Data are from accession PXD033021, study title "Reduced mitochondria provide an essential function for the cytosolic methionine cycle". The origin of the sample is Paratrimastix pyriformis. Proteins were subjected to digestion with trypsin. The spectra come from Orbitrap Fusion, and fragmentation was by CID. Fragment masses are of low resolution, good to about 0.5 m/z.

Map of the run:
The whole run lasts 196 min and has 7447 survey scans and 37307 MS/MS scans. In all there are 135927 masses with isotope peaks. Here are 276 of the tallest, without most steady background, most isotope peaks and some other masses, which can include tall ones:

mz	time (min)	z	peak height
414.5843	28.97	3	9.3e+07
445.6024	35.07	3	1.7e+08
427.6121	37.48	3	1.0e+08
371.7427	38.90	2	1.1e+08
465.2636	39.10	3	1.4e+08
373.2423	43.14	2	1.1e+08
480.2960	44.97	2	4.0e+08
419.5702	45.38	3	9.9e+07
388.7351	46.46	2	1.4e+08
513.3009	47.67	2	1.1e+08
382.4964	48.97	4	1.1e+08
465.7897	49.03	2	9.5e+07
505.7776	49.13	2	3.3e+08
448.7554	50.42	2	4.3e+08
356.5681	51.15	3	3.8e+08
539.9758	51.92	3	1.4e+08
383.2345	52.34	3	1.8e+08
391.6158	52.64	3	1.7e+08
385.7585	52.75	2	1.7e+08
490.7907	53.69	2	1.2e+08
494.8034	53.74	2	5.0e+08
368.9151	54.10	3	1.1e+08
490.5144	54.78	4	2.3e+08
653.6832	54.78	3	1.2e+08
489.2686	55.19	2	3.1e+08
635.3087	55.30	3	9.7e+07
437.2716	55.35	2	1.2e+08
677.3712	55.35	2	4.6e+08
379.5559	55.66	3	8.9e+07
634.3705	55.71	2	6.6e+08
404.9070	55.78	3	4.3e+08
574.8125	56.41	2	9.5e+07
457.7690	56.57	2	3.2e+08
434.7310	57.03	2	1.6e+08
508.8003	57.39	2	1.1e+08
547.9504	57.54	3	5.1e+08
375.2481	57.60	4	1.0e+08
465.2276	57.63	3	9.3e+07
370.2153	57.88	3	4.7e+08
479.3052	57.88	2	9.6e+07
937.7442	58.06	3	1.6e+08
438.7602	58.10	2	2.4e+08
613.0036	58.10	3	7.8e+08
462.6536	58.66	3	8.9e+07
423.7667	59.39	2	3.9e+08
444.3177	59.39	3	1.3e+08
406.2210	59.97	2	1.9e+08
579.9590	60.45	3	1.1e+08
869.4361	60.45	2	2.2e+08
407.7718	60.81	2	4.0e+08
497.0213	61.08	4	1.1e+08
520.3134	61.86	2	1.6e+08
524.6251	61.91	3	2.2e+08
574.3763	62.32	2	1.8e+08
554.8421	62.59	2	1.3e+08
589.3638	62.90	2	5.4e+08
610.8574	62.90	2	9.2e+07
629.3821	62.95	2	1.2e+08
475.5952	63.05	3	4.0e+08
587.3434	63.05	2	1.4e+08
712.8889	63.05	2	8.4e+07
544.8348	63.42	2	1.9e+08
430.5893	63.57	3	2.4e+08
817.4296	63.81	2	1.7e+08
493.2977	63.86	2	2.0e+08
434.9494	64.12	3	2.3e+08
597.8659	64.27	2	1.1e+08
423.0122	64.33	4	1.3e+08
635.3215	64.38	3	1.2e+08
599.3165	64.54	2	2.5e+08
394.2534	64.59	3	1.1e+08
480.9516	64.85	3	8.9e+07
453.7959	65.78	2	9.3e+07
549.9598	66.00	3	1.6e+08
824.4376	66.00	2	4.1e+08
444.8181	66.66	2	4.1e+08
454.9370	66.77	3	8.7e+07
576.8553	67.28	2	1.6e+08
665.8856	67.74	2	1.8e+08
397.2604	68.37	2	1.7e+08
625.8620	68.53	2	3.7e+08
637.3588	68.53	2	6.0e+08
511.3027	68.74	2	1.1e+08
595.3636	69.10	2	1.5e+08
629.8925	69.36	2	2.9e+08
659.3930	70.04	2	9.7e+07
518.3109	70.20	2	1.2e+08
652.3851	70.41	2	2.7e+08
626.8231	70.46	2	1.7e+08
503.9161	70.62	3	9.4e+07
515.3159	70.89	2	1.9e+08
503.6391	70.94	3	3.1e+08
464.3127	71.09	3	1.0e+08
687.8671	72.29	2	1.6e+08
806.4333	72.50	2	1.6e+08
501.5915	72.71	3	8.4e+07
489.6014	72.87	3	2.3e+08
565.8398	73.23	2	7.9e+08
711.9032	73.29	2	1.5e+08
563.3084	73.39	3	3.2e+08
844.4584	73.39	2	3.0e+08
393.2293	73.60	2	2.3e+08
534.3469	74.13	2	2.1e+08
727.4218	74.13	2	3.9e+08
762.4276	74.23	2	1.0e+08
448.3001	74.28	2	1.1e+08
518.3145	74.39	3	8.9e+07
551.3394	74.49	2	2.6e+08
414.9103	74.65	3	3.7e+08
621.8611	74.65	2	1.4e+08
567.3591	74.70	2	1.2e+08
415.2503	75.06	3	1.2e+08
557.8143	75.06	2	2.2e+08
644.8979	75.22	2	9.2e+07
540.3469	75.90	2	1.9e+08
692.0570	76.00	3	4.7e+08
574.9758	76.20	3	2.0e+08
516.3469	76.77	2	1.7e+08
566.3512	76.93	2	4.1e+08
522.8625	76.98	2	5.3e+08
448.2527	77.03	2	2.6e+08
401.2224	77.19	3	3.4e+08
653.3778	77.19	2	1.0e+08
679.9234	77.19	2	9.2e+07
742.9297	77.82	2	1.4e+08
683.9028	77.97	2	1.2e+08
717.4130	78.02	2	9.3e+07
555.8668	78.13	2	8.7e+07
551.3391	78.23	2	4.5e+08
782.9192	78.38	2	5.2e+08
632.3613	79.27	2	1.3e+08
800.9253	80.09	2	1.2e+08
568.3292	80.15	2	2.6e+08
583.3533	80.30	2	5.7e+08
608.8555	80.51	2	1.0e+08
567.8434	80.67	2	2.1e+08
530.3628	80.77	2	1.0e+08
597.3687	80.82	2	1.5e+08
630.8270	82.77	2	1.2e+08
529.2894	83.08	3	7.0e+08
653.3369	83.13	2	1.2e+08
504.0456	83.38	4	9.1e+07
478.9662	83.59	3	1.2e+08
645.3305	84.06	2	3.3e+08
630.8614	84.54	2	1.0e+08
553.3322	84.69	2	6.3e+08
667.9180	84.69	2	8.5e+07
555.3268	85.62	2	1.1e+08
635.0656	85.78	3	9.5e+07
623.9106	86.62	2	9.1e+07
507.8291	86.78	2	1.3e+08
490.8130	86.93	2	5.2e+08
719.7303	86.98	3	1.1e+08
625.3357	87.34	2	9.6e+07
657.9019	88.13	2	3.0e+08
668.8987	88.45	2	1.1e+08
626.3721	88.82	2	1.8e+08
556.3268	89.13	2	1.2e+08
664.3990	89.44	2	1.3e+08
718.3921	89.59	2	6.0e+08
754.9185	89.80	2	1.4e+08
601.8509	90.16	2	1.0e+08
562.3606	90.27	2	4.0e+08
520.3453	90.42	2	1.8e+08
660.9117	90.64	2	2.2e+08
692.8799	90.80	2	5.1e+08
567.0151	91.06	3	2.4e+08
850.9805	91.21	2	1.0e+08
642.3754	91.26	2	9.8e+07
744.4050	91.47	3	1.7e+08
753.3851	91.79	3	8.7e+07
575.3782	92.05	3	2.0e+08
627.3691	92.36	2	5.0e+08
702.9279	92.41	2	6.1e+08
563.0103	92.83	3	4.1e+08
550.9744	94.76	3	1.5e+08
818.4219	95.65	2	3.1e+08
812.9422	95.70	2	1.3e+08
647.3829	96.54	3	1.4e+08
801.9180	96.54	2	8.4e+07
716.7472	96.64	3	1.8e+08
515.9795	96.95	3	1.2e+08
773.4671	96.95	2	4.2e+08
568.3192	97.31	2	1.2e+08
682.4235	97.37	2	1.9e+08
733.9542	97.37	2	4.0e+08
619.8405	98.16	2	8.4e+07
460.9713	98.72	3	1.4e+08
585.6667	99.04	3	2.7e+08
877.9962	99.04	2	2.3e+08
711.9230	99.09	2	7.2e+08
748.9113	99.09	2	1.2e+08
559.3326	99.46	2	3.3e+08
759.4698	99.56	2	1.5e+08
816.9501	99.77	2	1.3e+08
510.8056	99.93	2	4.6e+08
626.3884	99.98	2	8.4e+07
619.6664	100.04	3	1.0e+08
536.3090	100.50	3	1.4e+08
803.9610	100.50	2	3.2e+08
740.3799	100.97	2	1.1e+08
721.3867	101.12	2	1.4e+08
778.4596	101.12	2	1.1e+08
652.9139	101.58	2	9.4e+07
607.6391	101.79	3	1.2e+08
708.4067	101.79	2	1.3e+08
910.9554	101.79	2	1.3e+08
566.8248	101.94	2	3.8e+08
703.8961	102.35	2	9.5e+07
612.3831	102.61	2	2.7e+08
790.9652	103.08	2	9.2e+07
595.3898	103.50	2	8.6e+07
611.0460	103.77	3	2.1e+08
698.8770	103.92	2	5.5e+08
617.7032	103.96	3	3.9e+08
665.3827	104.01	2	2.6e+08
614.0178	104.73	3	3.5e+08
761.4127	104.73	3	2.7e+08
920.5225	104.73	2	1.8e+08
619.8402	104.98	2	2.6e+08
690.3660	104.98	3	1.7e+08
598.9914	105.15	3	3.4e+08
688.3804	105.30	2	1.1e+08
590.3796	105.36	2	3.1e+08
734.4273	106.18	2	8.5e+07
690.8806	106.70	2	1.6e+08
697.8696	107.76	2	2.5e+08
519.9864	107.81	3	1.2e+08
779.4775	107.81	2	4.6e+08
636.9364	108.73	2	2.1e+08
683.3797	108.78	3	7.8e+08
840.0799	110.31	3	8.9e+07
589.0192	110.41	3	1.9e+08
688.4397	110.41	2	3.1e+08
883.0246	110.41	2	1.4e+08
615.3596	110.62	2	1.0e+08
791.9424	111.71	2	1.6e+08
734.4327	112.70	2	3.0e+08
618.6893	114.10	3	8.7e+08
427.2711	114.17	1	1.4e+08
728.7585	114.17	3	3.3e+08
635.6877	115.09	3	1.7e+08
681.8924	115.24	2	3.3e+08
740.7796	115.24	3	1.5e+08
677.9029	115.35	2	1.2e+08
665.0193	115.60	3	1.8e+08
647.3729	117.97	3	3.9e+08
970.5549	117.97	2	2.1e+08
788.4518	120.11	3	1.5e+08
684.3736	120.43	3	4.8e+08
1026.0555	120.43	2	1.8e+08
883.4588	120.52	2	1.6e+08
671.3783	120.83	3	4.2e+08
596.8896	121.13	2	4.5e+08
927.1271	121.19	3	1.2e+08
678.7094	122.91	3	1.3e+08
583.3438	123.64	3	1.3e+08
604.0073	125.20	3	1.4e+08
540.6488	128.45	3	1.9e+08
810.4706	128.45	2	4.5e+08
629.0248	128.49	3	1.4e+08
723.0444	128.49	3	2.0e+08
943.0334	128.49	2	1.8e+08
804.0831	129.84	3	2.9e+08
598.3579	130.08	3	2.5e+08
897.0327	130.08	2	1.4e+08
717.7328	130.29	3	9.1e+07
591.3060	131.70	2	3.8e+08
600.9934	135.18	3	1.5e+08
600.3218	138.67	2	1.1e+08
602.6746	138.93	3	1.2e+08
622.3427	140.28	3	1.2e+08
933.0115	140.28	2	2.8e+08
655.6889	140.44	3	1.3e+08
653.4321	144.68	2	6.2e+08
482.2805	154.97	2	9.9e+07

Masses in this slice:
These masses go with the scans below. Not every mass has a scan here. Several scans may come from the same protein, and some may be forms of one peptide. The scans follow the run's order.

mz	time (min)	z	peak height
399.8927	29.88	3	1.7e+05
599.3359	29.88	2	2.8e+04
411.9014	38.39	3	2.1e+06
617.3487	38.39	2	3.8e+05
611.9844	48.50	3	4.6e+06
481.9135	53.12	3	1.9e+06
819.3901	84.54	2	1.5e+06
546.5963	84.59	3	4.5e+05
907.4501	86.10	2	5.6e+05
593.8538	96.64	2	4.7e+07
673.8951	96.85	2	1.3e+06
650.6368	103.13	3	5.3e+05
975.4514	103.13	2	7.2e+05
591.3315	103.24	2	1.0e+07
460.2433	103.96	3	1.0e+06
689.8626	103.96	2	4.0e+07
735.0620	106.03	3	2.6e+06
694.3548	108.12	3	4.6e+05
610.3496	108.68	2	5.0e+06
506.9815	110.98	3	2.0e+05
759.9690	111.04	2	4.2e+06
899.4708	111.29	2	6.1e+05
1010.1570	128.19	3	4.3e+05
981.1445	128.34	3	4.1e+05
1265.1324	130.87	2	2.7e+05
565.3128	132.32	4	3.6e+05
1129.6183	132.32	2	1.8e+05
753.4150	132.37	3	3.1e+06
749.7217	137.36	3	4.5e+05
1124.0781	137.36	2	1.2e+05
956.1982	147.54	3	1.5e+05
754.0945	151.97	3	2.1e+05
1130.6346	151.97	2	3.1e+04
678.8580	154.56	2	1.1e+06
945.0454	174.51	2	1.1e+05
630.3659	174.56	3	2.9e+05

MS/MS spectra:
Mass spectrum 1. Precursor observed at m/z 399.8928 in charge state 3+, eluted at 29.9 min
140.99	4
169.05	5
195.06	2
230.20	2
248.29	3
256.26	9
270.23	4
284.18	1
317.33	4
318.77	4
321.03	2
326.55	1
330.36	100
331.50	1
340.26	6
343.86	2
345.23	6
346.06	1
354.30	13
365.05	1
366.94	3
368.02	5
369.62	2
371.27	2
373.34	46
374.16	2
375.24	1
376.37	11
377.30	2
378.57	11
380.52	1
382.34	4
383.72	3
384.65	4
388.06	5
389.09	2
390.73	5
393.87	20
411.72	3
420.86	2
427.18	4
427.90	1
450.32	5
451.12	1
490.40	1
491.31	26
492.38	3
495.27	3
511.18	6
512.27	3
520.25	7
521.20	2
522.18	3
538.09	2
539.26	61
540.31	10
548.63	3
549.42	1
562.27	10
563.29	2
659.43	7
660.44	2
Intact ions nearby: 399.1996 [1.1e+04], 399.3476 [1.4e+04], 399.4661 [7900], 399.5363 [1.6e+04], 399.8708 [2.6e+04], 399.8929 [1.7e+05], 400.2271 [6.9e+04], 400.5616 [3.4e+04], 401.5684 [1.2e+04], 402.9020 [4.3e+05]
Fragment annotation: 376.37 is y1+ +K[TMT6plex] | 491.31 is y2+ +D | 562.27 is y3+ +A | 659.43 is y4+ +P | 330.36 is y4++ | 345.23 is b1+ +[TMT6plex]-D | 539.26 is b3+ +GH | 318.77 is b4++ +P | 354.30 is b5++ +A | 411.72 is b6++ +D | 393.87 is prec-H2O+++ | 377.30 is y1+ 13C | 492.38 is y2+ 13C | 540.31 is b3+ 13C | 563.29 is y3+ 13C | 660.44 is y4+ 13C
Possible sequences: {"[TMT6plex]-DGHPADK[TMT6plex]": "very high"}

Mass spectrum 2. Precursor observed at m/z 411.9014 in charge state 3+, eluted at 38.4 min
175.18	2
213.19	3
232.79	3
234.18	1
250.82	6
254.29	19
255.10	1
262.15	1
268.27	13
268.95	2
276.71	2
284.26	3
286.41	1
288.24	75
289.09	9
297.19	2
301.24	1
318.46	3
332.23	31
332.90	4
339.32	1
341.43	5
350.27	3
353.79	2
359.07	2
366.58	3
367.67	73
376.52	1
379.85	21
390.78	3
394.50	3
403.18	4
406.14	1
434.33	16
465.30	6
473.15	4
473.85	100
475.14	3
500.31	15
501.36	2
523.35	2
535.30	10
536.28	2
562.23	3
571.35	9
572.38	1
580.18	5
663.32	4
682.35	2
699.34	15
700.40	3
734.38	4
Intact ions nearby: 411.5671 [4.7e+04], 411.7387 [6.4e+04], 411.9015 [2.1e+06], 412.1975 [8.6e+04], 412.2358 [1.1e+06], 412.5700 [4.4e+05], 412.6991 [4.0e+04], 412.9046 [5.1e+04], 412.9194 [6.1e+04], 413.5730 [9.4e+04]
Fragment annotation: 288.24 is y2+ +IR | 403.18 is y3+ +D | 500.31 is y4+ +P | 250.82 is y4++ | 571.35 is y5+ +A | 699.34 is y6+ +Q | 350.27 is y6++ | 434.33 is y8++ +PA | 232.79 is b2++ +[TMT6plex]-HP | 535.30 is b3+ +A | 268.27 is b3++ | 663.32 is b4+ +Q | 332.23 is b4++ | 734.38 is b5+ +A | 367.67 is b5++ | 473.85 is b7++ +PD | 501.36 is y4+ 13C | 536.28 is b3+ 13C | 572.38 is y5+ 13C | 700.40 is y6+ 13C
Possible sequences: {"[TMT6plex]-HPAQAPDIR": "very high"}

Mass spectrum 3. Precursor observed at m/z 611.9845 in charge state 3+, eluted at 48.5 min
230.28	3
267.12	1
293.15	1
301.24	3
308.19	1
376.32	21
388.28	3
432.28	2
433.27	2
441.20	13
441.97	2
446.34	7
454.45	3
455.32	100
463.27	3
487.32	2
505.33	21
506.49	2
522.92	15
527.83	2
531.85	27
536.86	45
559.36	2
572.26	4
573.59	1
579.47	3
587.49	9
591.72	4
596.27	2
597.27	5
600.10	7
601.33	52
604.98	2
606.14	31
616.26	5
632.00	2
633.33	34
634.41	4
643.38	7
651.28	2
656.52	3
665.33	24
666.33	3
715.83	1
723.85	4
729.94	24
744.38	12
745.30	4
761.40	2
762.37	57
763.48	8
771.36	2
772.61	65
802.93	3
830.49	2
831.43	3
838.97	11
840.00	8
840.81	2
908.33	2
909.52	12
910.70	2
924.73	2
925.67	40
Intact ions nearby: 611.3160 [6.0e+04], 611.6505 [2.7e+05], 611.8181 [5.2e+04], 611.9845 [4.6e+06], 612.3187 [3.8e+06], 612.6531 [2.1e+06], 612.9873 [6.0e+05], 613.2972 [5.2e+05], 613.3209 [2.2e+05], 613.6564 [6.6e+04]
Fragment annotation: 376.32 is y1+ +K[TMT6plex] | 505.33 is y2+ +E | 633.33 is y3+ +Q | 762.37 is y4+ +E | 925.67 is y5+ +Y | 463.27 is y5++ | 531.85 is y6++ +H | 596.27 is y7++ +E | 632.00 is y8++ +A | 723.85 is y10++ +PS | 388.28 is b2+ +[TMT6plex]-GT | 572.26 is b4+ +PS | 643.38 is b5+ +A | 909.52 is b7+ +EH | 455.32 is b7++ | 536.86 is b8++ +Y | 601.33 is b9++ +E | 665.33 is b10++ +Q | 729.94 is b11++ +E | 487.32 is y2-H2O+ | 522.92 is y6-H2O++ | 587.49 is y7-H2O++ | 606.14 is prec-H2O+++ | 506.49 is y2+ 13C | 634.41 is y3+ 13C | 763.48 is y4+ 13C | 910.70 is b7+ 13C
Possible sequences: {"[TMT6plex]-GTPSAEHYEQEK[TMT6plex]": "very high"}

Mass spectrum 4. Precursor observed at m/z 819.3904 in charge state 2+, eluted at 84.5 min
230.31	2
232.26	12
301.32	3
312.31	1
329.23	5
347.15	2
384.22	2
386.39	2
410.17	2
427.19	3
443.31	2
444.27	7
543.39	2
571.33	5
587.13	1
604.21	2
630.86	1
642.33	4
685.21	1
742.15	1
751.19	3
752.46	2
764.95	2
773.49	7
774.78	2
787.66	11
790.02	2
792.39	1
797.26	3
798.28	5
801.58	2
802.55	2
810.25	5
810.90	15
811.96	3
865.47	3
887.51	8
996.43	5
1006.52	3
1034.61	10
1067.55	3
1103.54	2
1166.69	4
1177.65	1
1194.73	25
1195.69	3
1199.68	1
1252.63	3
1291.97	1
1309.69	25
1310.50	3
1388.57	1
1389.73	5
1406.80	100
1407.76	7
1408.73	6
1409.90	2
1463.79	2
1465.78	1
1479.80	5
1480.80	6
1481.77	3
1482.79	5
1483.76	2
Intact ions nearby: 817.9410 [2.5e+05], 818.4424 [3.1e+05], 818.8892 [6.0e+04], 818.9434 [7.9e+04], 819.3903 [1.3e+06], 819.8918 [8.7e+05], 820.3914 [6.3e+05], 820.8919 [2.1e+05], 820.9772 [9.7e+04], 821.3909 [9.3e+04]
Fragment annotation: 232.26 is y2+ +GR | 347.15 is y3+ +N[Deamidated] | 444.27 is y4+ +P | 604.21 is y5+ +C[Carbamidomethyl] | 865.47 is y7+ +NF | 996.43 is y8+ +M | 1067.55 is y9+ +A | 1252.63 is y11+ +GQ | 1309.69 is y12+ +G | 386.39 is b2+ +[TMT6plex]-VG | 443.31 is b3+ +G | 571.33 is b4+ +Q | 642.33 is b5+ +A | 773.49 is b6+ +M | 887.51 is b7+ +N | 1034.61 is b8+ +F | 1194.73 is b9+ +C[Carbamidomethyl] | 1406.80 is b11+ +PN[Deamidated] | 1463.79 is b12+ +G | 427.19 is y4-NH3+ | 1389.73 is b11-NH3+ | 301.32 is a1+ | 1006.52 is a8+ | 1166.69 is a9+ | 1310.50 is y12+ 13C | 1407.76 is b11+ 13C
Possible sequences: {"[TMT6plex]-VGGQAMNFC[Carbamidomethyl]PN[Deamidated]GR": "very high"}

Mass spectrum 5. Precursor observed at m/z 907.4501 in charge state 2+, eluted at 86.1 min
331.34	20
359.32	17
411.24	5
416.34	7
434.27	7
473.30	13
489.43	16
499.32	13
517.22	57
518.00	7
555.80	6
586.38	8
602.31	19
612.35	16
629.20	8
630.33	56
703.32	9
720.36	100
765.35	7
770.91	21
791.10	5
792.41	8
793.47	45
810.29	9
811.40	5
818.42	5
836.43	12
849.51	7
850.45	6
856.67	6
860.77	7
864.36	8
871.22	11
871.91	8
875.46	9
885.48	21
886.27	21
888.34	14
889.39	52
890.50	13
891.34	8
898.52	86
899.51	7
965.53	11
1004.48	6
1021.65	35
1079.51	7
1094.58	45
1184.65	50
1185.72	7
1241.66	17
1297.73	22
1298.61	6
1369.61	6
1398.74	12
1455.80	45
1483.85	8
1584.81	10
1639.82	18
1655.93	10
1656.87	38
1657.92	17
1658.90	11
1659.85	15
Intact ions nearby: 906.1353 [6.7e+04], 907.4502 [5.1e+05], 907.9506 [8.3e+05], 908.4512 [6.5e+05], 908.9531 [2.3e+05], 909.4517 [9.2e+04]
Fragment annotation: 720.36 is y6+ | 849.51 is y7+ +E | 1021.65 is y9+ +DG | 1184.65 is y10+ +Y | 1297.73 is y11+ +I | 1398.74 is y12+ +T | 1455.80 is y13+ +G | 359.32 is b1+ +[TMT6plex]-E | 416.34 is b2+ +G | 517.22 is b3+ +T | 630.33 is b4+ +I | 793.47 is b5+ +Y | 965.53 is b7+ +DG | 1094.58 is b8+ +E | 1241.66 is b9+ +F | 1369.61 is b10+ +Q | 1483.85 is b11+ +N | 1639.82 is b13+ +GV | 703.32 is y6-NH3+ | 1004.48 is y9-NH3+ | 499.32 is b3-H2O+ | 612.35 is b4-H2O+ | 489.43 is a3+ | 331.34 is y3+ or a1+ | 898.52 is prec-H2O++ | 1185.72 is y10+ 13C | 1298.61 is y11+ 13C
Possible sequences: {"[TMT6plex]-EGTIYDGEFQNGVR": "very high"}

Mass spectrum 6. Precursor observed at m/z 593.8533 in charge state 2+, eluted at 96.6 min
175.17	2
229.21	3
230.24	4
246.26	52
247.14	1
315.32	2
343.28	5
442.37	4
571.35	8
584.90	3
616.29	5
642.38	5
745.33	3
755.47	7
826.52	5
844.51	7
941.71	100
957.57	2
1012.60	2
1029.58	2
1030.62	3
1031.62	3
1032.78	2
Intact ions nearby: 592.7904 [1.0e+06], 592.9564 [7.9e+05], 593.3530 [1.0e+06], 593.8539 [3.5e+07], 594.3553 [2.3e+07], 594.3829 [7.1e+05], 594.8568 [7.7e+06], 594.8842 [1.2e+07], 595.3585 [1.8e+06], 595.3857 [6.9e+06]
Fragment annotation: 175.17 is y1+ +R | 246.26 is y2+ +A | 616.29 is y6+ | 745.33 is y7+ +E | 844.51 is y8+ +V | 343.28 is b1+ +[TMT6plex]-L | 442.37 is b2+ +V | 571.35 is b3+ +E | 642.38 is b4+ +A | 755.47 is b5+ +L | 941.71 is b7+ +AD | 1012.60 is b8+ +A | 229.21 is y2-NH3+ | 315.32 is a1+ | 584.90 is prec-H2O++
Possible sequences: {"[TMT6plex]-LVEALADAR": "very high"}

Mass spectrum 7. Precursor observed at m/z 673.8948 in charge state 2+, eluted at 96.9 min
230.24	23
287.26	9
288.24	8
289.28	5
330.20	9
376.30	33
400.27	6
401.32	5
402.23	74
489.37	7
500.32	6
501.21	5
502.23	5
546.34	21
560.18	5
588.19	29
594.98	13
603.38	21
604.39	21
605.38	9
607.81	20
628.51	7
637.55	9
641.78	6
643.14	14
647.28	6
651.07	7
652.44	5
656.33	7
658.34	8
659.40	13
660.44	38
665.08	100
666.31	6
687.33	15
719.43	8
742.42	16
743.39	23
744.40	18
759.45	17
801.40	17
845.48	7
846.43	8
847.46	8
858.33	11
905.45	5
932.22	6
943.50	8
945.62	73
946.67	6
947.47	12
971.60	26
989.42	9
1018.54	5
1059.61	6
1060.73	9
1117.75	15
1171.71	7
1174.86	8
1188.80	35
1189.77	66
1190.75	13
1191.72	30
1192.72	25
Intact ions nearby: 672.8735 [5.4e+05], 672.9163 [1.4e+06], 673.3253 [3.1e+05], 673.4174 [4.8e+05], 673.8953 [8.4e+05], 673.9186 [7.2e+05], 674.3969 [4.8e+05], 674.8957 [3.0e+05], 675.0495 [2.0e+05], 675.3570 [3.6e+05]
Fragment annotation: 376.30 is y1+ +K[TMT6plex] | 489.37 is y2+ +L | 546.34 is y3+ +G | 660.44 is y4+ +N | 759.45 is y5+ +V | 945.62 is y6+ +W | 1060.73 is y7+ +D | 287.26 is b1+ +[TMT6plex]-G | 402.23 is b2+ +D | 588.19 is b3+ +W | 687.33 is b4+ +V | 801.40 is b5+ +N | 858.33 is b6+ +G | 971.60 is b7+ +L | 742.42 is y5-NH3+ | 560.18 is a3+ | 659.40 is a4+ | 943.50 is a7+ | 665.08 is prec-H2O++ | 946.67 is y6+ 13C
Possible sequences: {"[TMT6plex]-GDWVNGLK[TMT6plex]": "very high"}

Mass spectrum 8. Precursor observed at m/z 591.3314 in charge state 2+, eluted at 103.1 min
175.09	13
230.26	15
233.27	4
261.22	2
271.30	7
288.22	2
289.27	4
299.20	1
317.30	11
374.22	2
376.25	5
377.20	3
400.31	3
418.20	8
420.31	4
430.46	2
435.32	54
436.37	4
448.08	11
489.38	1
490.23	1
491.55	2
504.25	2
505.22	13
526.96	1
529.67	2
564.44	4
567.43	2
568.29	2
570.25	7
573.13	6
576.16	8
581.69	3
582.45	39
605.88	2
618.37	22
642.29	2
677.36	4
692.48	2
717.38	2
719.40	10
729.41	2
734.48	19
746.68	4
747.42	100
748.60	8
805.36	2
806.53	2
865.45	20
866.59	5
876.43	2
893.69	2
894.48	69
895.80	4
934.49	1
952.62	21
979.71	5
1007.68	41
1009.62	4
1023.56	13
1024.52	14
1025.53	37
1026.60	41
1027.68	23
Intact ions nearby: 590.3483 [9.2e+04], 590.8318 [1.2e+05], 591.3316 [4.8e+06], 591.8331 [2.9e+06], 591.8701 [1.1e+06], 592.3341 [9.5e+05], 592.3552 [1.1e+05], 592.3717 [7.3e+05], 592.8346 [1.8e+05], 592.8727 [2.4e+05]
Fragment annotation: 175.09 is y1+ +R | 288.22 is y2+ +I | 435.32 is y3+ +F | 564.44 is y4+ +E | 677.36 is y5+ +L | 734.48 is y6+ +G | 865.45 is y7+ +M | 317.30 is b1+ +[TMT6plex]-S | 448.08 is b2+ +M | 505.22 is b3+ +G | 618.37 is b4+ +L | 747.42 is b5+ +E | 894.48 is b6+ +F | 1007.68 is b7+ +I | 418.20 is y3-NH3+ | 729.41 is b5-H2O+ | 876.43 is b6-H2O+ | 289.27 is a1+ | 420.31 is a2+ | 719.40 is a5+ | 582.45 is prec-H2O++ | 436.37 is y3+ 13C | 748.60 is b5+ 13C | 866.59 is y7+ 13C
Possible sequences: {"[TMT6plex]-SMGLEFIR": "very high"}

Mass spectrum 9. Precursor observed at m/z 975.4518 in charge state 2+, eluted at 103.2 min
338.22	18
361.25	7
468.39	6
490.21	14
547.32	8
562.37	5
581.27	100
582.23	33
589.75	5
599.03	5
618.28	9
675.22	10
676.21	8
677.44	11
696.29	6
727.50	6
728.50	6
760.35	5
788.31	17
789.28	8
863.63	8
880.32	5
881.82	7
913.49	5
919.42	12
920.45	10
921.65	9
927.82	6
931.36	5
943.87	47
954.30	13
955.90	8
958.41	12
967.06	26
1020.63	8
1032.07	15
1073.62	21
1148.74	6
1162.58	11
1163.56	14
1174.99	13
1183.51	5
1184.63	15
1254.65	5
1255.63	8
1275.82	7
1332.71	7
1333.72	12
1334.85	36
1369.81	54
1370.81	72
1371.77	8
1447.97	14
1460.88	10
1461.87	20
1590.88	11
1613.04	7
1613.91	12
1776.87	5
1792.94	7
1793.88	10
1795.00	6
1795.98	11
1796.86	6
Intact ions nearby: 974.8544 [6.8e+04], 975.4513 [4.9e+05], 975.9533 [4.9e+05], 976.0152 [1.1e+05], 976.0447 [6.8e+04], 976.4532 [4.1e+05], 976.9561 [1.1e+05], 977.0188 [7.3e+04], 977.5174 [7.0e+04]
Fragment annotation: 338.22 is y2+ +YR | 581.27 is y5+ +GGE | 696.29 is y6+ +D | 1162.58 is y10+ | 1332.71 is y12+ +GI | 361.25 is b1+ +[TMT6plex]-M | 490.21 is b2+ +E | 547.32 is b3+ +G | 618.28 is b4+ +A | 675.22 is b5+ +G | 788.31 is b6+ +I | 919.42 is b7+ +M | 1020.63 is b8+ +T | 1183.51 is b9+ +Y | 1254.65 is b10+ +A | 1369.81 is b11+ +D | 913.49 is y8-NH3+ | 760.35 is a6+ | 582.23 is y5+ 13C | 789.28 is b6+ 13C
Possible sequences: {"[TMT6plex]-MEGAGIMTYADGGEYR": "very high"}

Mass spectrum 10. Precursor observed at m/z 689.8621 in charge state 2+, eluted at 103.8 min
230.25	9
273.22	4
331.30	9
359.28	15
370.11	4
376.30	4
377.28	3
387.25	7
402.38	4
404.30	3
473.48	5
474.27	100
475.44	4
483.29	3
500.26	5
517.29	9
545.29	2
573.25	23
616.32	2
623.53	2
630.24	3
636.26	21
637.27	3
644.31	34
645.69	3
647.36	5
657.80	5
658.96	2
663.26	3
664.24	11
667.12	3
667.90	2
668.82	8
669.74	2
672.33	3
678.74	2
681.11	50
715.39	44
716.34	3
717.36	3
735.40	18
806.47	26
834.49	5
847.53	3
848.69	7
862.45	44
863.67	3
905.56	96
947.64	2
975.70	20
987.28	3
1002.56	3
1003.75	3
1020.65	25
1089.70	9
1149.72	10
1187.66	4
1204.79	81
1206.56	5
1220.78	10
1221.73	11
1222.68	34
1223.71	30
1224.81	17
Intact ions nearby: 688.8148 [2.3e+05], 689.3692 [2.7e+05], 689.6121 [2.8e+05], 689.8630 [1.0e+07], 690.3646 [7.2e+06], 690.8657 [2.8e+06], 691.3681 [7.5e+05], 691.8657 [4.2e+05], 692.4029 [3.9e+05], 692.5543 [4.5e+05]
Fragment annotation: 404.30 is y3+ +NDR | 517.29 is y4+ +L | 664.24 is y5+ +F | 735.40 is y6+ +A | 806.47 is y7+ +A | 905.56 is y8+ +V | 1020.65 is y9+ +D | 359.28 is b1+ +[TMT6plex]-E | 474.27 is b2+ +D | 573.25 is b3+ +V | 644.31 is b4+ +A | 715.39 is b5+ +A | 862.45 is b6+ +F | 975.70 is b7+ +L | 1089.70 is b8+ +N | 1204.79 is b9+ +D | 273.22 is y2-NH3+ | 387.25 is y3-NH3+ | 500.26 is y4-NH3+ | 647.36 is y5-NH3+ | 717.36 is y6-H2O+ | 1002.56 is y9-H2O+ | 1187.66 is b9-NH3+ | 331.30 is a1+ | 545.29 is a3+ | 616.32 is a4+ | 834.49 is a6+ | 947.64 is a7+ | 681.11 is prec-H2O++ | 475.44 is b2+ 13C | 716.34 is b5+ 13C
Possible sequences: {"[TMT6plex]-EDVAAFLNDR": "very high"}

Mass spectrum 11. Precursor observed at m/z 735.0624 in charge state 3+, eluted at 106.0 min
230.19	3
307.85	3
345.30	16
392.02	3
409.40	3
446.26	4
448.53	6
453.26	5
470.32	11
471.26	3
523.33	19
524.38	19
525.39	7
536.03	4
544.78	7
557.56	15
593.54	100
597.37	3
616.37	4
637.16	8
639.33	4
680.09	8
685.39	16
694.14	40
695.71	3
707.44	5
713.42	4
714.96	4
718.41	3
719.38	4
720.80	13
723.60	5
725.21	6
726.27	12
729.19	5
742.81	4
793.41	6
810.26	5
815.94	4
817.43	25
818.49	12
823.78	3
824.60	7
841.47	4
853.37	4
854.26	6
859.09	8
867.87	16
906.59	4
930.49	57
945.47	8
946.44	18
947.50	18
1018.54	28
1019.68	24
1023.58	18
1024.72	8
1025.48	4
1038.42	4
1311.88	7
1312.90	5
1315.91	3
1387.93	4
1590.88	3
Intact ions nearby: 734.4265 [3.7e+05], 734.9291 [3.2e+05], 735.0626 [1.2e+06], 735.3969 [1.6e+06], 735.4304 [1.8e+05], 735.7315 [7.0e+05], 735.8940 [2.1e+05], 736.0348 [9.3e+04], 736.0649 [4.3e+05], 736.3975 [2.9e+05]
Fragment annotation: 470.32 is y4+ | 557.56 is y5+ +S | 817.43 is y7+ +PY | 409.40 is y7++ | 1018.54 is y9+ +SN | 930.49 is y16++ | 345.30 is b1+ +[TMT6plex]-D | 307.85 is b3++ +LR | 536.03 is b7++ | 593.54 is b8++ +D | 637.16 is b9++ +S | 694.14 is b10++ +N | 742.81 is b11++ +P | 867.87 is b13++ +YS | 597.37 is b3-NH3+ | 906.59 is b6-NH3+ | 729.19 is prec-H2O+++ | 471.26 is y4+ 13C | 818.49 is y7+ 13C
Possible sequences: {"[TMT6plex]-DLRPVIFDSNPYSPPTR": "very high"}

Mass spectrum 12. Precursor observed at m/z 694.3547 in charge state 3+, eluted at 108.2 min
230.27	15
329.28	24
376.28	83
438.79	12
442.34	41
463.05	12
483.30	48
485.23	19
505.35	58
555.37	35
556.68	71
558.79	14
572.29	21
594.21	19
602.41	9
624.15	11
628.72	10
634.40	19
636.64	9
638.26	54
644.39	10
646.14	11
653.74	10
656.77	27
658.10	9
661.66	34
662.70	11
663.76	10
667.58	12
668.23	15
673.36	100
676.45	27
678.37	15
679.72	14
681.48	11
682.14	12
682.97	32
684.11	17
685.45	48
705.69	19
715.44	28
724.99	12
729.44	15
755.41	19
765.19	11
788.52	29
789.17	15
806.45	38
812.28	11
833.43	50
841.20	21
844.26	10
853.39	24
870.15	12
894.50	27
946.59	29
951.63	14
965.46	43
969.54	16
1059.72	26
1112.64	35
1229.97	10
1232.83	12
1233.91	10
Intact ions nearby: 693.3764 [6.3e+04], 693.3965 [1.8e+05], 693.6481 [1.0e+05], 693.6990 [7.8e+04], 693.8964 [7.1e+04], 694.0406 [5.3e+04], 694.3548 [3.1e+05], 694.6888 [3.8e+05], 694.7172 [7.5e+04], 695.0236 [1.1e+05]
Fragment annotation: 376.28 is y1+ +K[TMT6plex] | 505.35 is y2+ +E | 634.40 is y3+ +E | 806.45 is y5+ +DG | 969.54 is y6+ +Y | 485.23 is y6++ | 558.79 is y7++ +F | 594.21 is y8++ +A | 894.50 is b6+ | 965.46 is b7+ +A | 483.30 is b7++ | 1112.64 is b8+ +F | 556.68 is b8++ | 638.26 is b9++ +Y | 789.17 is b12++ +DGE | 853.39 is b13++ +E | 673.36 is y4-H2O+ | 676.45 is b4-H2O+ | 715.44 is b11-H2O++
Possible sequences: {"[TMT6plex]-TYAESIAFYDGEEK[TMT6plex]": "very high"}

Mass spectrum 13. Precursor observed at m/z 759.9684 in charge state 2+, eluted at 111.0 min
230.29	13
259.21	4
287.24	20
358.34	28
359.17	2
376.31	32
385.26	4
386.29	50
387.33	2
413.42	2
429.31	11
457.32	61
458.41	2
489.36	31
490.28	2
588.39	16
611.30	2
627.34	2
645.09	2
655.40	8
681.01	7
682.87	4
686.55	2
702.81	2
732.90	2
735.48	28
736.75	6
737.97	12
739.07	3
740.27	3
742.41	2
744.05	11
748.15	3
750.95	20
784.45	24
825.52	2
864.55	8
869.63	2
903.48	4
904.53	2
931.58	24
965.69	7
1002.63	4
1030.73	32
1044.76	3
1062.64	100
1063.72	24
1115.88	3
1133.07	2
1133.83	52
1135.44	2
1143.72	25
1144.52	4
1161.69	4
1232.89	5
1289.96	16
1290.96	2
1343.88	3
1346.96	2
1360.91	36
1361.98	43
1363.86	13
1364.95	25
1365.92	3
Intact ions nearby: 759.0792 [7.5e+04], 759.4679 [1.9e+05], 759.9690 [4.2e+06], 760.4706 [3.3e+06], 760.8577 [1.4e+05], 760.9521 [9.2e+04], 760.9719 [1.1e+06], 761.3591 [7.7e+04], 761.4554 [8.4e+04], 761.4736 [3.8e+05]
Fragment annotation: 376.31 is y1+ +K[TMT6plex] | 489.36 is y2+ +L | 588.39 is y3+ +V | 735.48 is y4+ +F | 864.55 is y5+ +E | 965.69 is y6+ +T | 1062.64 is y7+ +P | 1133.83 is y8+ +A | 1232.89 is y9+ +V | 287.24 is b1+ +[TMT6plex]-G | 386.29 is b2+ +V | 457.32 is b3+ +A | 655.40 is b5+ +PT | 784.45 is b6+ +E | 931.58 is b7+ +F | 1030.73 is b8+ +V | 1143.72 is b9+ +L | 1044.76 is y7-H2O+ | 259.21 is a1+ | 429.31 is a3+ | 903.48 is a7+ | 1002.63 is a8+ | 358.34 is a2+ or y1-H2O+ | 750.95 is prec-H2O++ | 387.33 is b2+ 13C | 458.41 is b3+ 13C | 490.28 is y2+ 13C | 1063.72 is y7+ 13C | 1144.52 is b9+ 13C
Possible sequences: {"[TMT6plex]-GVAPTEFVLK[TMT6plex]": "very high"}

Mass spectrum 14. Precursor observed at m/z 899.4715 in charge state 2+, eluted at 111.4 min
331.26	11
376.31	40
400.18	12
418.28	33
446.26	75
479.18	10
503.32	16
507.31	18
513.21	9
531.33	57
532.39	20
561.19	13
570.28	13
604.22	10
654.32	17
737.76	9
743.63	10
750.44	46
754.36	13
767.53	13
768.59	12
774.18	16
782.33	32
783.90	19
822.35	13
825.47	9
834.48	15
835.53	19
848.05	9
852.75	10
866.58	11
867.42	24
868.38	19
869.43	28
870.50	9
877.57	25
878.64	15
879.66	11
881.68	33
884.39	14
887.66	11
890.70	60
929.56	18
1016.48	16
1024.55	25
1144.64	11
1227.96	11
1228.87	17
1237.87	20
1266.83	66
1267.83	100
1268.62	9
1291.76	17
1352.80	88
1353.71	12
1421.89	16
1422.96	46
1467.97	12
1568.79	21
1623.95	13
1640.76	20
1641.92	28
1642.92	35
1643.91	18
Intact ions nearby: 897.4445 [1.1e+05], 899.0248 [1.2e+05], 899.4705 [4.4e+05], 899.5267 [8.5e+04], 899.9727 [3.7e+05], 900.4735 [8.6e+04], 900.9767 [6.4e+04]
Fragment annotation: 446.26 is y4+ | 561.19 is y5+ +D | 1016.48 is y9+ | 1144.64 is y10+ +Q | 1291.76 is y11+ +F | 507.31 is b3+ +[TMT6plex]-GGY | 654.32 is b4+ +F | 782.33 is b5+ +Q | 1024.55 is b7+ +LE | 1352.80 is b10+ +NVD | 1623.95 is b13+ +ASI | 877.57 is b6-H2O+ | 479.18 is a3+ | 754.36 is a5+ | 867.42 is a6+ | 890.70 is prec-H2O++ | 878.64 is b6-H2O+ 13C | 1353.71 is b10+ 13C
Possible sequences: {"[TMT6plex]-GGYFQLENVDASIR": "very high"}

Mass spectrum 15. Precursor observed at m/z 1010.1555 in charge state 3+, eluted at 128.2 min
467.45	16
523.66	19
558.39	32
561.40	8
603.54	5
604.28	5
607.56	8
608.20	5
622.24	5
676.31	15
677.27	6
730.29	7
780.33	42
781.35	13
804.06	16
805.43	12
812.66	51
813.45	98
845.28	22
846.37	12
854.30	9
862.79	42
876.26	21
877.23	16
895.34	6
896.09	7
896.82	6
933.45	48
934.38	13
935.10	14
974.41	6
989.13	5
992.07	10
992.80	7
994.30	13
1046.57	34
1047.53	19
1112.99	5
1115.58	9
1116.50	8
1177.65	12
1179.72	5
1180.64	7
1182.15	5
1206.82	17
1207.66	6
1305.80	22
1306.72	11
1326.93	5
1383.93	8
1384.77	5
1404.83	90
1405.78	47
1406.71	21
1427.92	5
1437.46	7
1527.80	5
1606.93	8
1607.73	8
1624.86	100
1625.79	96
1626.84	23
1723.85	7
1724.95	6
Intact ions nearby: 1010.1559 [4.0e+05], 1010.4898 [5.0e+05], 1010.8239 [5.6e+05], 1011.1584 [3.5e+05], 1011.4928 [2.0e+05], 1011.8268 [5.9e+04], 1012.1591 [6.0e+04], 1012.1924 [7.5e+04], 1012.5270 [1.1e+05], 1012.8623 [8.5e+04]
Fragment annotation: 622.24 is y4+ | 780.33 is y6+ +GT | 895.34 is y7+ +D | 994.30 is y8+ +V | 1179.72 is y10+ +GQ | 1527.80 is y14+ | 1624.86 is y15+ +P | 812.66 is y15++ | 1723.85 is y16+ +V | 862.79 is y16++ | 992.07 is y18++ +C[Carbamidomethyl]V | 561.40 is b3+ +[TMT6plex]-SMI | 676.31 is b4+ +D | 805.43 is b5+ +E | 876.26 is b6+ +A | 933.45 is b7+ +G | 467.45 is b7++ | 1046.57 is b8+ +I | 1206.82 is b9+ +C[Carbamidomethyl] | 1305.80 is b10+ +V | 1404.83 is b11+ +V | 1427.92 is b25++ | 804.06 is y15-H2O++ | 677.27 is b4+ 13C | 781.35 is y6+ 13C | 934.38 is b7+ 13C | 1047.53 is b8+ 13C | 1207.66 is b9+ 13C | 1306.72 is b10+ 13C | 1405.78 is b11+ 13C | 1625.79 is y15+ 13C | 1724.95 is y16+ 13C
Possible sequences: {"[TMT6plex]-SMIDEAGIC[Carbamidomethyl]VVPGSGFGQVDGTFHYR": "very high"}

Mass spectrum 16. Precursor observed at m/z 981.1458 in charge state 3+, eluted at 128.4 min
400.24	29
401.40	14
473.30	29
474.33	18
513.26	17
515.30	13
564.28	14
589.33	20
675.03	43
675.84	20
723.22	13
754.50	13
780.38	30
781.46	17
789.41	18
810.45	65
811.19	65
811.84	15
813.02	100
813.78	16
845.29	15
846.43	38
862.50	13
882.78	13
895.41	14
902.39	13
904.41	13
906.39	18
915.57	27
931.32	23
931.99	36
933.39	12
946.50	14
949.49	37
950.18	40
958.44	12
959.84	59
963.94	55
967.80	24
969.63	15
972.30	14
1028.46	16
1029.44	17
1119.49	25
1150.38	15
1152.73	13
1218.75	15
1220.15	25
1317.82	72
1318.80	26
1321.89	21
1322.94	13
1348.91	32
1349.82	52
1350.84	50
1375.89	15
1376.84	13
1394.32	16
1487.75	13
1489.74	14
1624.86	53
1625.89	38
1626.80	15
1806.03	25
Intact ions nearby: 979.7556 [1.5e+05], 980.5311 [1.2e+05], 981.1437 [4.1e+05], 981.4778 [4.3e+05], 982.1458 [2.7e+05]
Against scan 15, the neutral mass is about 87.03 Da lighter. The peaks in common include scan 15's y6+, y7+, y15+, y15++ and y16++. Moved by the same mass: that scan's b4+ to 589.33 (b3+ here), b6+ to 789.41 (b5+ here), b7+ to 846.43 (b6+ here), b9+ to 1119.49 (b8+ here), b10+ to 1218.75 (b9+ here).
Fragment annotation: 723.22 is y5+ | 780.38 is y6+ +G | 895.41 is y7+ +D | 1624.86 is y15+ | 813.02 is y15++ | 862.50 is y16++ +V | 589.33 is b3+ +[TMT6plex]-MID | 789.41 is b5+ +EA | 846.43 is b6+ +G | 1119.49 is b8+ +IC[Carbamidomethyl] | 1218.75 is b9+ +V | 1317.82 is b10+ +V | 781.46 is y6+ 13C | 1318.80 is b10+ 13C | 1625.89 is y15+ 13C
Possible sequences: {"[TMT6plex]-MIDEAGIC[Carbamidomethyl]VVPGSGFGQVDGTFHYR": "high"}

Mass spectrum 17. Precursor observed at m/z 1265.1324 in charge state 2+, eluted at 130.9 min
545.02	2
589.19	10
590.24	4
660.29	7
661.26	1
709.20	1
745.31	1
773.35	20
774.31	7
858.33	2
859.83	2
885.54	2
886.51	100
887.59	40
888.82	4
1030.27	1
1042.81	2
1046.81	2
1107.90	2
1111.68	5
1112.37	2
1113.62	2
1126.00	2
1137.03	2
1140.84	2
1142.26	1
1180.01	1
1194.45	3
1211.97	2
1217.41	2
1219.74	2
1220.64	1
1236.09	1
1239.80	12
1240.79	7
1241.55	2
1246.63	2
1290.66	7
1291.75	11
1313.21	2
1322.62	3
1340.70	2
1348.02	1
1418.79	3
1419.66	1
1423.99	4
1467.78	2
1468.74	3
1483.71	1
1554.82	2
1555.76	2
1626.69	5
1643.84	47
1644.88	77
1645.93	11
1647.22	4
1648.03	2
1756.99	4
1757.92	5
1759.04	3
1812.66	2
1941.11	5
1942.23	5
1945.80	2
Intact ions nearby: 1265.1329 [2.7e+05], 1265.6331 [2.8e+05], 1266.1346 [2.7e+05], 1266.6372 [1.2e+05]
Fragment annotation: 1290.66 is y13+ | 1418.79 is y14+ +Q | 1643.84 is y16+ +PQ | 1756.99 is y17+ +L | 773.35 is b5+ | 886.51 is b6+ +L | 1111.68 is b8+ +PQ | 1239.80 is b9+ +Q | 1423.99 is b11+ +PS | 1626.69 is y16-NH3+ | 589.19 is y6+ or b3+ | 774.31 is b5+ 13C | 887.59 is b6+ 13C | 1240.79 is b9+ 13C | 1419.66 is y14+ 13C | 1757.92 is y17+ 13C
Possible sequences: {"[TMT6plex]-ETEALLPQQPSPYQ[Deamidated]GAPSDLSA": "low"}

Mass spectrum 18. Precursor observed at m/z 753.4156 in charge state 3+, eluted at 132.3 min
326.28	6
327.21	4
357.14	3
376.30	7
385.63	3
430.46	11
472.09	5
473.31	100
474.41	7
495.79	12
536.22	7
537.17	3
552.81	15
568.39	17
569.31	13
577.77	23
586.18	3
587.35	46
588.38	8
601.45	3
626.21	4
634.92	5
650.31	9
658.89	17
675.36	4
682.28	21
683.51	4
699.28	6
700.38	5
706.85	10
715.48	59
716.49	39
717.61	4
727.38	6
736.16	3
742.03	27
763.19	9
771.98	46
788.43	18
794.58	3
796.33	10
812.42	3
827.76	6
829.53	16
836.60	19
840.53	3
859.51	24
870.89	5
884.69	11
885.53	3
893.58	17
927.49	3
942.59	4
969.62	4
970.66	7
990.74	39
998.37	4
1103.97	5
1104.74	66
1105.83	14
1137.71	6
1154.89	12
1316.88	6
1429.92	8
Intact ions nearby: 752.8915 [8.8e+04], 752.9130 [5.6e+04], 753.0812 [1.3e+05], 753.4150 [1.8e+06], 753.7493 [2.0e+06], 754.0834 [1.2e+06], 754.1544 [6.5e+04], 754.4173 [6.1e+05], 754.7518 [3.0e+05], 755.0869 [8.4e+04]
Fragment annotation: 376.30 is y1+ +K[TMT6plex] | 473.31 is y2+ +P | 587.35 is y3+ +N | 716.49 is y4+ +E | 829.53 is y5+ +L | 942.59 is y6+ +L | 577.77 is y8++ +PD | 634.92 is y9++ +N | 736.16 is y11++ +AM | 588.38 is b3+ +[TMT6plex]-QVM | 675.36 is b4+ +S | 788.43 is b5+ +L | 859.51 is b6+ +A | 430.46 is b6++ | 990.74 is b7+ +M | 495.79 is b7++ | 1104.74 is b8+ +N | 552.81 is b8++ | 601.45 is b9++ +P | 658.89 is b10++ +D | 715.48 is b11++ +L | 771.98 is b12++ +L | 836.60 is b13++ +E | 893.58 is b14++ +N | 812.42 is y5-NH3+ | 1137.71 is y8-NH3+ | 763.19 is b12-H2O++ | 884.69 is b14-H2O++ | 650.31 is b10-H2O++ or b10-NH3++ | 706.85 is b11-H2O++ or b11-NH3++ | 474.41 is y2+ 13C | 717.61 is y4+ 13C | 1105.83 is b8+ 13C
Possible sequences: {"[TMT6plex]-QVMSLAMNPDLLENPK[TMT6plex]": "very high"}

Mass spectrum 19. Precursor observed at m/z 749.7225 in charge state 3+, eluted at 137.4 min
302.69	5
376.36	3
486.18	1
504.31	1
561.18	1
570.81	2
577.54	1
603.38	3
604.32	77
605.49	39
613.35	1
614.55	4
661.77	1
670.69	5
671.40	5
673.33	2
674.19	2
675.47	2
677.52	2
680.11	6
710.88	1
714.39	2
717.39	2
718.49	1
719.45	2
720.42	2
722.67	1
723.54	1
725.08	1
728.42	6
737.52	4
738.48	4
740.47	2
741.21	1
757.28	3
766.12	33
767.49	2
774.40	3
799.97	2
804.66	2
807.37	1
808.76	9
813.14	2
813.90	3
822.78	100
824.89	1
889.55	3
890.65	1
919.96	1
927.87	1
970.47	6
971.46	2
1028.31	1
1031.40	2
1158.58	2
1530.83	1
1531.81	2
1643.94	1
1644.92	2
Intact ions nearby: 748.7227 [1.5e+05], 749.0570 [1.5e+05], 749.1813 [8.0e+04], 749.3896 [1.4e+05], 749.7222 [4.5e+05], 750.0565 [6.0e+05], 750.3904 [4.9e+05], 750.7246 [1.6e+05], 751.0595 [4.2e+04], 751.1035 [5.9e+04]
Fragment annotation: 376.36 is y1+ +K[TMT6plex] | 604.32 is y3+ +PM | 302.69 is y3++ | 774.40 is y5+ +GI | 889.55 is y6+ +N[Deamidated] | 970.47 is b6+ | 1158.58 is b8+ +ST | 680.11 is b10++ +SL | 737.52 is b11++ +N[Deamidated] | 766.12 is b12++ +G | 822.78 is b13++ +I | 614.55 is b9-H2O++ | 728.42 is b11-H2O++ | 605.49 is y3+ 13C | 890.65 is y6+ 13C | 971.46 is b6+ 13C
Possible sequences: {"[TMT6plex]-MMLDSYSTSLN[Deamidated]GIPMK[TMT6plex]": "very high"}

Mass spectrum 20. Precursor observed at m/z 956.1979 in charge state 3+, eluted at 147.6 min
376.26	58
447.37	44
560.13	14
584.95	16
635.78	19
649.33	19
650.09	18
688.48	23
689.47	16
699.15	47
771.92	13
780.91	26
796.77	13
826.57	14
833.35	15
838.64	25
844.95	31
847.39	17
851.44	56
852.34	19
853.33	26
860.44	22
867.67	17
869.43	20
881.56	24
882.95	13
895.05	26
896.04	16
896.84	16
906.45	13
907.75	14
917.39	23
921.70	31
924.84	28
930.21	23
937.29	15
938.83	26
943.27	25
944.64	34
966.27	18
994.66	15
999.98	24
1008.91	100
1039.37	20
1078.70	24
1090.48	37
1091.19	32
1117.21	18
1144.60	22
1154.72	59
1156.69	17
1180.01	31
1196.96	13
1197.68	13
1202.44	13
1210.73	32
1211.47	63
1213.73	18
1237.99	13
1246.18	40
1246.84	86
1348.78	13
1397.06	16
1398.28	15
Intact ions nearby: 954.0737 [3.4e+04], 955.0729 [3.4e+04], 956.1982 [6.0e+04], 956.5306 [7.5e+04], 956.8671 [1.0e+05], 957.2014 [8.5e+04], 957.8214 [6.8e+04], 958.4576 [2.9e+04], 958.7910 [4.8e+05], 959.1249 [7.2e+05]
Fragment annotation: 376.26 is y1+ +K[TMT6plex] | 447.37 is y2+ +A | 688.48 is y4+ +QL | 851.44 is y5+ +Y | 1078.70 is y7+ +NI | 1180.01 is y8+ +T | 907.75 is y13++ | 869.43 is b5+ | 584.95 is b8++ +LAD | 649.33 is b9++ +E | 699.15 is b10++ +V | 780.91 is b11++ +Y | 895.05 is b13++ +QT | 1008.91 is b15++ +NI | 1090.48 is b16++ +Y | 1210.73 is b18++ +QL | 1246.18 is b19++ +A | 943.27 is y14++ or b14-H2O++ | 852.34 is y5+ 13C
Possible sequences: {"[TMT6plex]-EHIFLLADEVYQTNIYQLAK[TMT6plex]": "very high"}

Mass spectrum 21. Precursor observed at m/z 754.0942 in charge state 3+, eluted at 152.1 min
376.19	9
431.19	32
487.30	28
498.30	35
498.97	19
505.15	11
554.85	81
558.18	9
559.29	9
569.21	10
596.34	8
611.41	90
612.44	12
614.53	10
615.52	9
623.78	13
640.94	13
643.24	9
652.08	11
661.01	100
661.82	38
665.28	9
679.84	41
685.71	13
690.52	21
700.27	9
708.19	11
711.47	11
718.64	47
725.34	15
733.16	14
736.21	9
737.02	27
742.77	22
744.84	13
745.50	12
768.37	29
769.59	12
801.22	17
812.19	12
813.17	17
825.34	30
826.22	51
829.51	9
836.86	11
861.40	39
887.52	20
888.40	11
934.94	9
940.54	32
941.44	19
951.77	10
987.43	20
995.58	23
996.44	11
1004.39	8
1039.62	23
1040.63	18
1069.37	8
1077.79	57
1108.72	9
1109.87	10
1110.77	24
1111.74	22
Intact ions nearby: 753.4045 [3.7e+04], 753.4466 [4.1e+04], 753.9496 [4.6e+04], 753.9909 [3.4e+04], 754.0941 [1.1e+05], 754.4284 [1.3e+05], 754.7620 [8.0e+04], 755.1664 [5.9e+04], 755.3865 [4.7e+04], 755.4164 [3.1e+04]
Fragment annotation: 487.30 is y5+ | 768.37 is y8+ +PLA | 940.54 is y10+ +DG | 1039.62 is y11+ +V | 995.58 is b8+ | 554.85 is b9++ +L | 611.41 is b10++ +L | 661.01 is b11++ +V | 718.64 is b12++ +D | 887.52 is b16++ | 951.77 is b18++ +GA | 652.08 is b11-H2O++ | 596.34 is a4+ | 941.44 is y10+ 13C | 996.44 is b8+ 13C | 1040.63 is y11+ 13C
Possible sequences: {"[TMT6plex]-APEPWGGALLVDGPLAGAALR": "high"}

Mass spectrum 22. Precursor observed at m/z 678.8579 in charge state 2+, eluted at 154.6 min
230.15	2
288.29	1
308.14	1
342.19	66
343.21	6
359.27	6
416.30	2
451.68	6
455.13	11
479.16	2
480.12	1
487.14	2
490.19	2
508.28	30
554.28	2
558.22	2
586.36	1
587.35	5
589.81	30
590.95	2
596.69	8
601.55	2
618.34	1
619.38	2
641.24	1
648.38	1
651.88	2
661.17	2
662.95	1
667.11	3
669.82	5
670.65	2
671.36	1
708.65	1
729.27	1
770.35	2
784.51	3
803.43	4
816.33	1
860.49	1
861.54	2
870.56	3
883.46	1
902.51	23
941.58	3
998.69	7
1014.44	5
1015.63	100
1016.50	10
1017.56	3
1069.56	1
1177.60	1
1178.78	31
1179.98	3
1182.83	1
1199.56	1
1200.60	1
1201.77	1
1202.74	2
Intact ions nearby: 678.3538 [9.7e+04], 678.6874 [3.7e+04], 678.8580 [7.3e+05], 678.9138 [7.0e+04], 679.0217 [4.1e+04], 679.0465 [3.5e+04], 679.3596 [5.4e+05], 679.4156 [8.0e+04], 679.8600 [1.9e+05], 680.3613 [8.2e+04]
Fragment annotation: 342.19 is y2+ +YC[Carbamidomethyl] | 455.13 is y3+ +I | 554.28 is y4+ +V | 770.35 is y6+ +SE | 1014.44 is y8+ +PF | 343.21 is b1+ +[TMT6plex]-L | 587.35 is b3+ +PF | 803.43 is b5+ +SE | 902.51 is b6+ +V | 1015.63 is b7+ +I | 1178.78 is b8+ +Y | 669.82 is prec-H2O++ | 1016.50 is b7+ 13C
Possible sequences: {"[TMT6plex]-LPFSEVIYC[Carbamidomethyl]": "very high"}

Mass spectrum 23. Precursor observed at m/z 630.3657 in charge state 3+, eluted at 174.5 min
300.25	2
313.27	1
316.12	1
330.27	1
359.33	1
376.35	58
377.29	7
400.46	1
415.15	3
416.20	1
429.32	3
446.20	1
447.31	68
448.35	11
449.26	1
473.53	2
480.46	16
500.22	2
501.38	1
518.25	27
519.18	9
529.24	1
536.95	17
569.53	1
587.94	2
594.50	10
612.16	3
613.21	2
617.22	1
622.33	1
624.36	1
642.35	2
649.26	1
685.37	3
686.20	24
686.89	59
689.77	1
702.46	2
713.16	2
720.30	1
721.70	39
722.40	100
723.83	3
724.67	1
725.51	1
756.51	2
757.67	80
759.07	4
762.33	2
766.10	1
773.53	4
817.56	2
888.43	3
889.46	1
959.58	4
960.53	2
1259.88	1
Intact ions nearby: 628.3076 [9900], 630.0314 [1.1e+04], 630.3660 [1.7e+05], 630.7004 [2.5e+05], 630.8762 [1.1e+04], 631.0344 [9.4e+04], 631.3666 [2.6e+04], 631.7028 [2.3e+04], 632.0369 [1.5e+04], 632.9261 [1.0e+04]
Fragment annotation: 376.35 is y1+ +K[TMT6plex] | 447.31 is y2+ +A | 518.25 is y3+ +A | 702.46 is y5+ +AL | 773.53 is b5+ | 888.43 is b6+ +D | 959.58 is b7+ +A | 480.46 is b7++ | 536.95 is b8++ +L | 594.50 is b9++ +D | 686.20 is b11++ +AL | 721.70 is b12++ +A | 757.67 is b13++ +A | 429.32 is y2-H2O+ | 377.29 is y1+ 13C | 448.35 is y2+ 13C | 519.18 is y3+ 13C | 889.46 is b6+ 13C | 960.53 is b7+ 13C
Possible sequences: {"[TMT6plex]-VAELMDALDALAAK[TMT6plex]": "very high"}

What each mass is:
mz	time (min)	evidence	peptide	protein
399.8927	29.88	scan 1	[TMT6plex]-DGHPADK[TMT6plex]	Alanine transaminase (A0ABQ8UMD4)
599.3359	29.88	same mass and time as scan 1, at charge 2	[TMT6plex]-DGHPADK[TMT6plex]	Alanine transaminase (A0ABQ8UMD4)
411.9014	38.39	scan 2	[TMT6plex]-HPAQAPDIR	Uncharacterized protein (A0ABQ8UN25)
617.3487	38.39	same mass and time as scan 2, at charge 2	[TMT6plex]-HPAQAPDIR	Uncharacterized protein (A0ABQ8UN25)
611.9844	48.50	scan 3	[TMT6plex]-GTPSAEHYEQEK[TMT6plex]	Alanine transaminase (A0ABQ8UMD4)
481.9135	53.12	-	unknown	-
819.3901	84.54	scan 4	[TMT6plex]-VGGQAMNFC[Carbamidomethyl]PN[Deamidated]GR	Cathepsin D (A0ABQ8US88)
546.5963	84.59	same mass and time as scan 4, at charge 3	[TMT6plex]-VGGQAMNFC[Carbamidomethyl]PN[Deamidated]GR	Cathepsin D (A0ABQ8US88)
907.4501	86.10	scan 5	[TMT6plex]-EGTIYDGEFQNGVR	MORN motif protein (A0ABQ8UNL6)
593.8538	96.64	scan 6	[TMT6plex]-LVEALADAR	Alanine transaminase (A0ABQ8UMD4)
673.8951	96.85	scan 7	[TMT6plex]-GDWVNGLK[TMT6plex]	MORN motif protein (A0ABQ8UNL6)
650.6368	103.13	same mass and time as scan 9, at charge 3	[TMT6plex]-MEGAGIMTYADGGEYR	MORN motif protein (A0ABQ8UNL6)
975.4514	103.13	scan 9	[TMT6plex]-MEGAGIMTYADGGEYR	MORN motif protein (A0ABQ8UNL6)
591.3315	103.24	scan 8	[TMT6plex]-SMGLEFIR	Alanine transaminase (A0ABQ8UMD4)
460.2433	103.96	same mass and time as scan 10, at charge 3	[TMT6plex]-EDVAAFLNDR	Alanine transaminase (A0ABQ8UMD4)
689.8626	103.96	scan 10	[TMT6plex]-EDVAAFLNDR	Alanine transaminase (A0ABQ8UMD4)
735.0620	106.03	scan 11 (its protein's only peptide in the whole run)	[TMT6plex]-DLRPVIFDSNPYSPPTR	USP domain-containing protein (A0ABQ8UNX7) (rests on one peptide)
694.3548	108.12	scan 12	[TMT6plex]-TYAESIAFYDGEEK[TMT6plex]	Cathepsin D (A0ABQ8US88)
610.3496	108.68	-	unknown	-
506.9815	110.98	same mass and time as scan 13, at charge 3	[TMT6plex]-GVAPTEFVLK[TMT6plex]	Uncharacterized protein (A0ABQ8UN25)
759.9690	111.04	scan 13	[TMT6plex]-GVAPTEFVLK[TMT6plex]	Uncharacterized protein (A0ABQ8UN25)
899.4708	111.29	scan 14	[TMT6plex]-GGYFQLENVDASIR	Alanine transaminase (A0ABQ8UMD4)
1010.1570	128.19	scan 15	[TMT6plex]-SMIDEAGIC[Carbamidomethyl]VVPGSGFGQVDGTFHYR	Alanine transaminase (A0ABQ8UMD4)
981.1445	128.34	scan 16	[TMT6plex]-MIDEAGIC[Carbamidomethyl]VVPGSGFGQVDGTFHYR	Alanine transaminase (A0ABQ8UMD4)
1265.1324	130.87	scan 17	[TMT6plex]-ETEALLPQQPSPYQ[Deamidated]GAPSDLSA (only a guess)	Integral membrane protein (A0ABQ8ULN5), if the peptide is right
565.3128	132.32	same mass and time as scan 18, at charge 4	[TMT6plex]-QVMSLAMNPDLLENPK[TMT6plex]	Alanine transaminase (A0ABQ8UMD4)
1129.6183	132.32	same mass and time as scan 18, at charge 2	[TMT6plex]-QVMSLAMNPDLLENPK[TMT6plex]	Alanine transaminase (A0ABQ8UMD4)
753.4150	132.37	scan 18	[TMT6plex]-QVMSLAMNPDLLENPK[TMT6plex]	Alanine transaminase (A0ABQ8UMD4)
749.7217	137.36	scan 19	[TMT6plex]-MMLDSYSTSLN[Deamidated]GIPMK[TMT6plex]	Integral membrane protein (A0ABQ8ULN5)
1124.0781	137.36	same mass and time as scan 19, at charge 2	[TMT6plex]-MMLDSYSTSLN[Deamidated]GIPMK[TMT6plex]	Integral membrane protein (A0ABQ8ULN5)
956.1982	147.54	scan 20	[TMT6plex]-EHIFLLADEVYQTNIYQLAK[TMT6plex]	Alanine transaminase (A0ABQ8UMD4)
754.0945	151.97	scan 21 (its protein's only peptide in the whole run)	[TMT6plex]-APEPWGGALLVDGPLAGAALR	Serine/threonine-protein kinase CTR1 (A0ABQ8UVC4) (rests on one peptide)
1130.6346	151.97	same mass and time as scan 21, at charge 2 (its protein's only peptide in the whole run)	[TMT6plex]-APEPWGGALLVDGPLAGAALR	Serine/threonine-protein kinase CTR1 (A0ABQ8UVC4) (rests on one peptide)
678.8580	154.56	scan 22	[TMT6plex]-LPFSEVIYC[Carbamidomethyl]	Alanine transaminase (A0ABQ8UMD4)
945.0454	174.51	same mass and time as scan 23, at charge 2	[TMT6plex]-VAELMDALDALAAK[TMT6plex]	Cathepsin D (A0ABQ8US88)
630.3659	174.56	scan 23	[TMT6plex]-VAELMDALDALAAK[TMT6plex]	Cathepsin D (A0ABQ8US88)

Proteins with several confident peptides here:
- Scans 1, 3, 6, 8, 10, 14, 15, 16, 18, 20 and 22: 11 peptides of Alanine transaminase (PAPYR_3344, A0ABQ8UMD4). These scans cover residues 44-52, 70-85, 115-139, 206-214, 251-270, 308-321, 351-362 and 425-450 of its 479 residues.
- Scans 2 and 13: 2 peptides of Uncharacterized protein (PAPYR_3933, A0ABQ8UN25). These scans cover residues 131-139 and 231-240 of its 461 residues.
- Scans 4, 12 and 23: 3 peptides of Cathepsin D (PAPYR_3404, A0ABQ8US88). These scans cover residues 885-898, 1035-1048 and 1541-1553 of its 1668 residues.
- Scans 5, 7 and 9: 3 peptides of MORN motif protein (PAPYR_3775, A0ABQ8UNL6). These scans cover residues 208-221 and 270-293 of its 777 residues.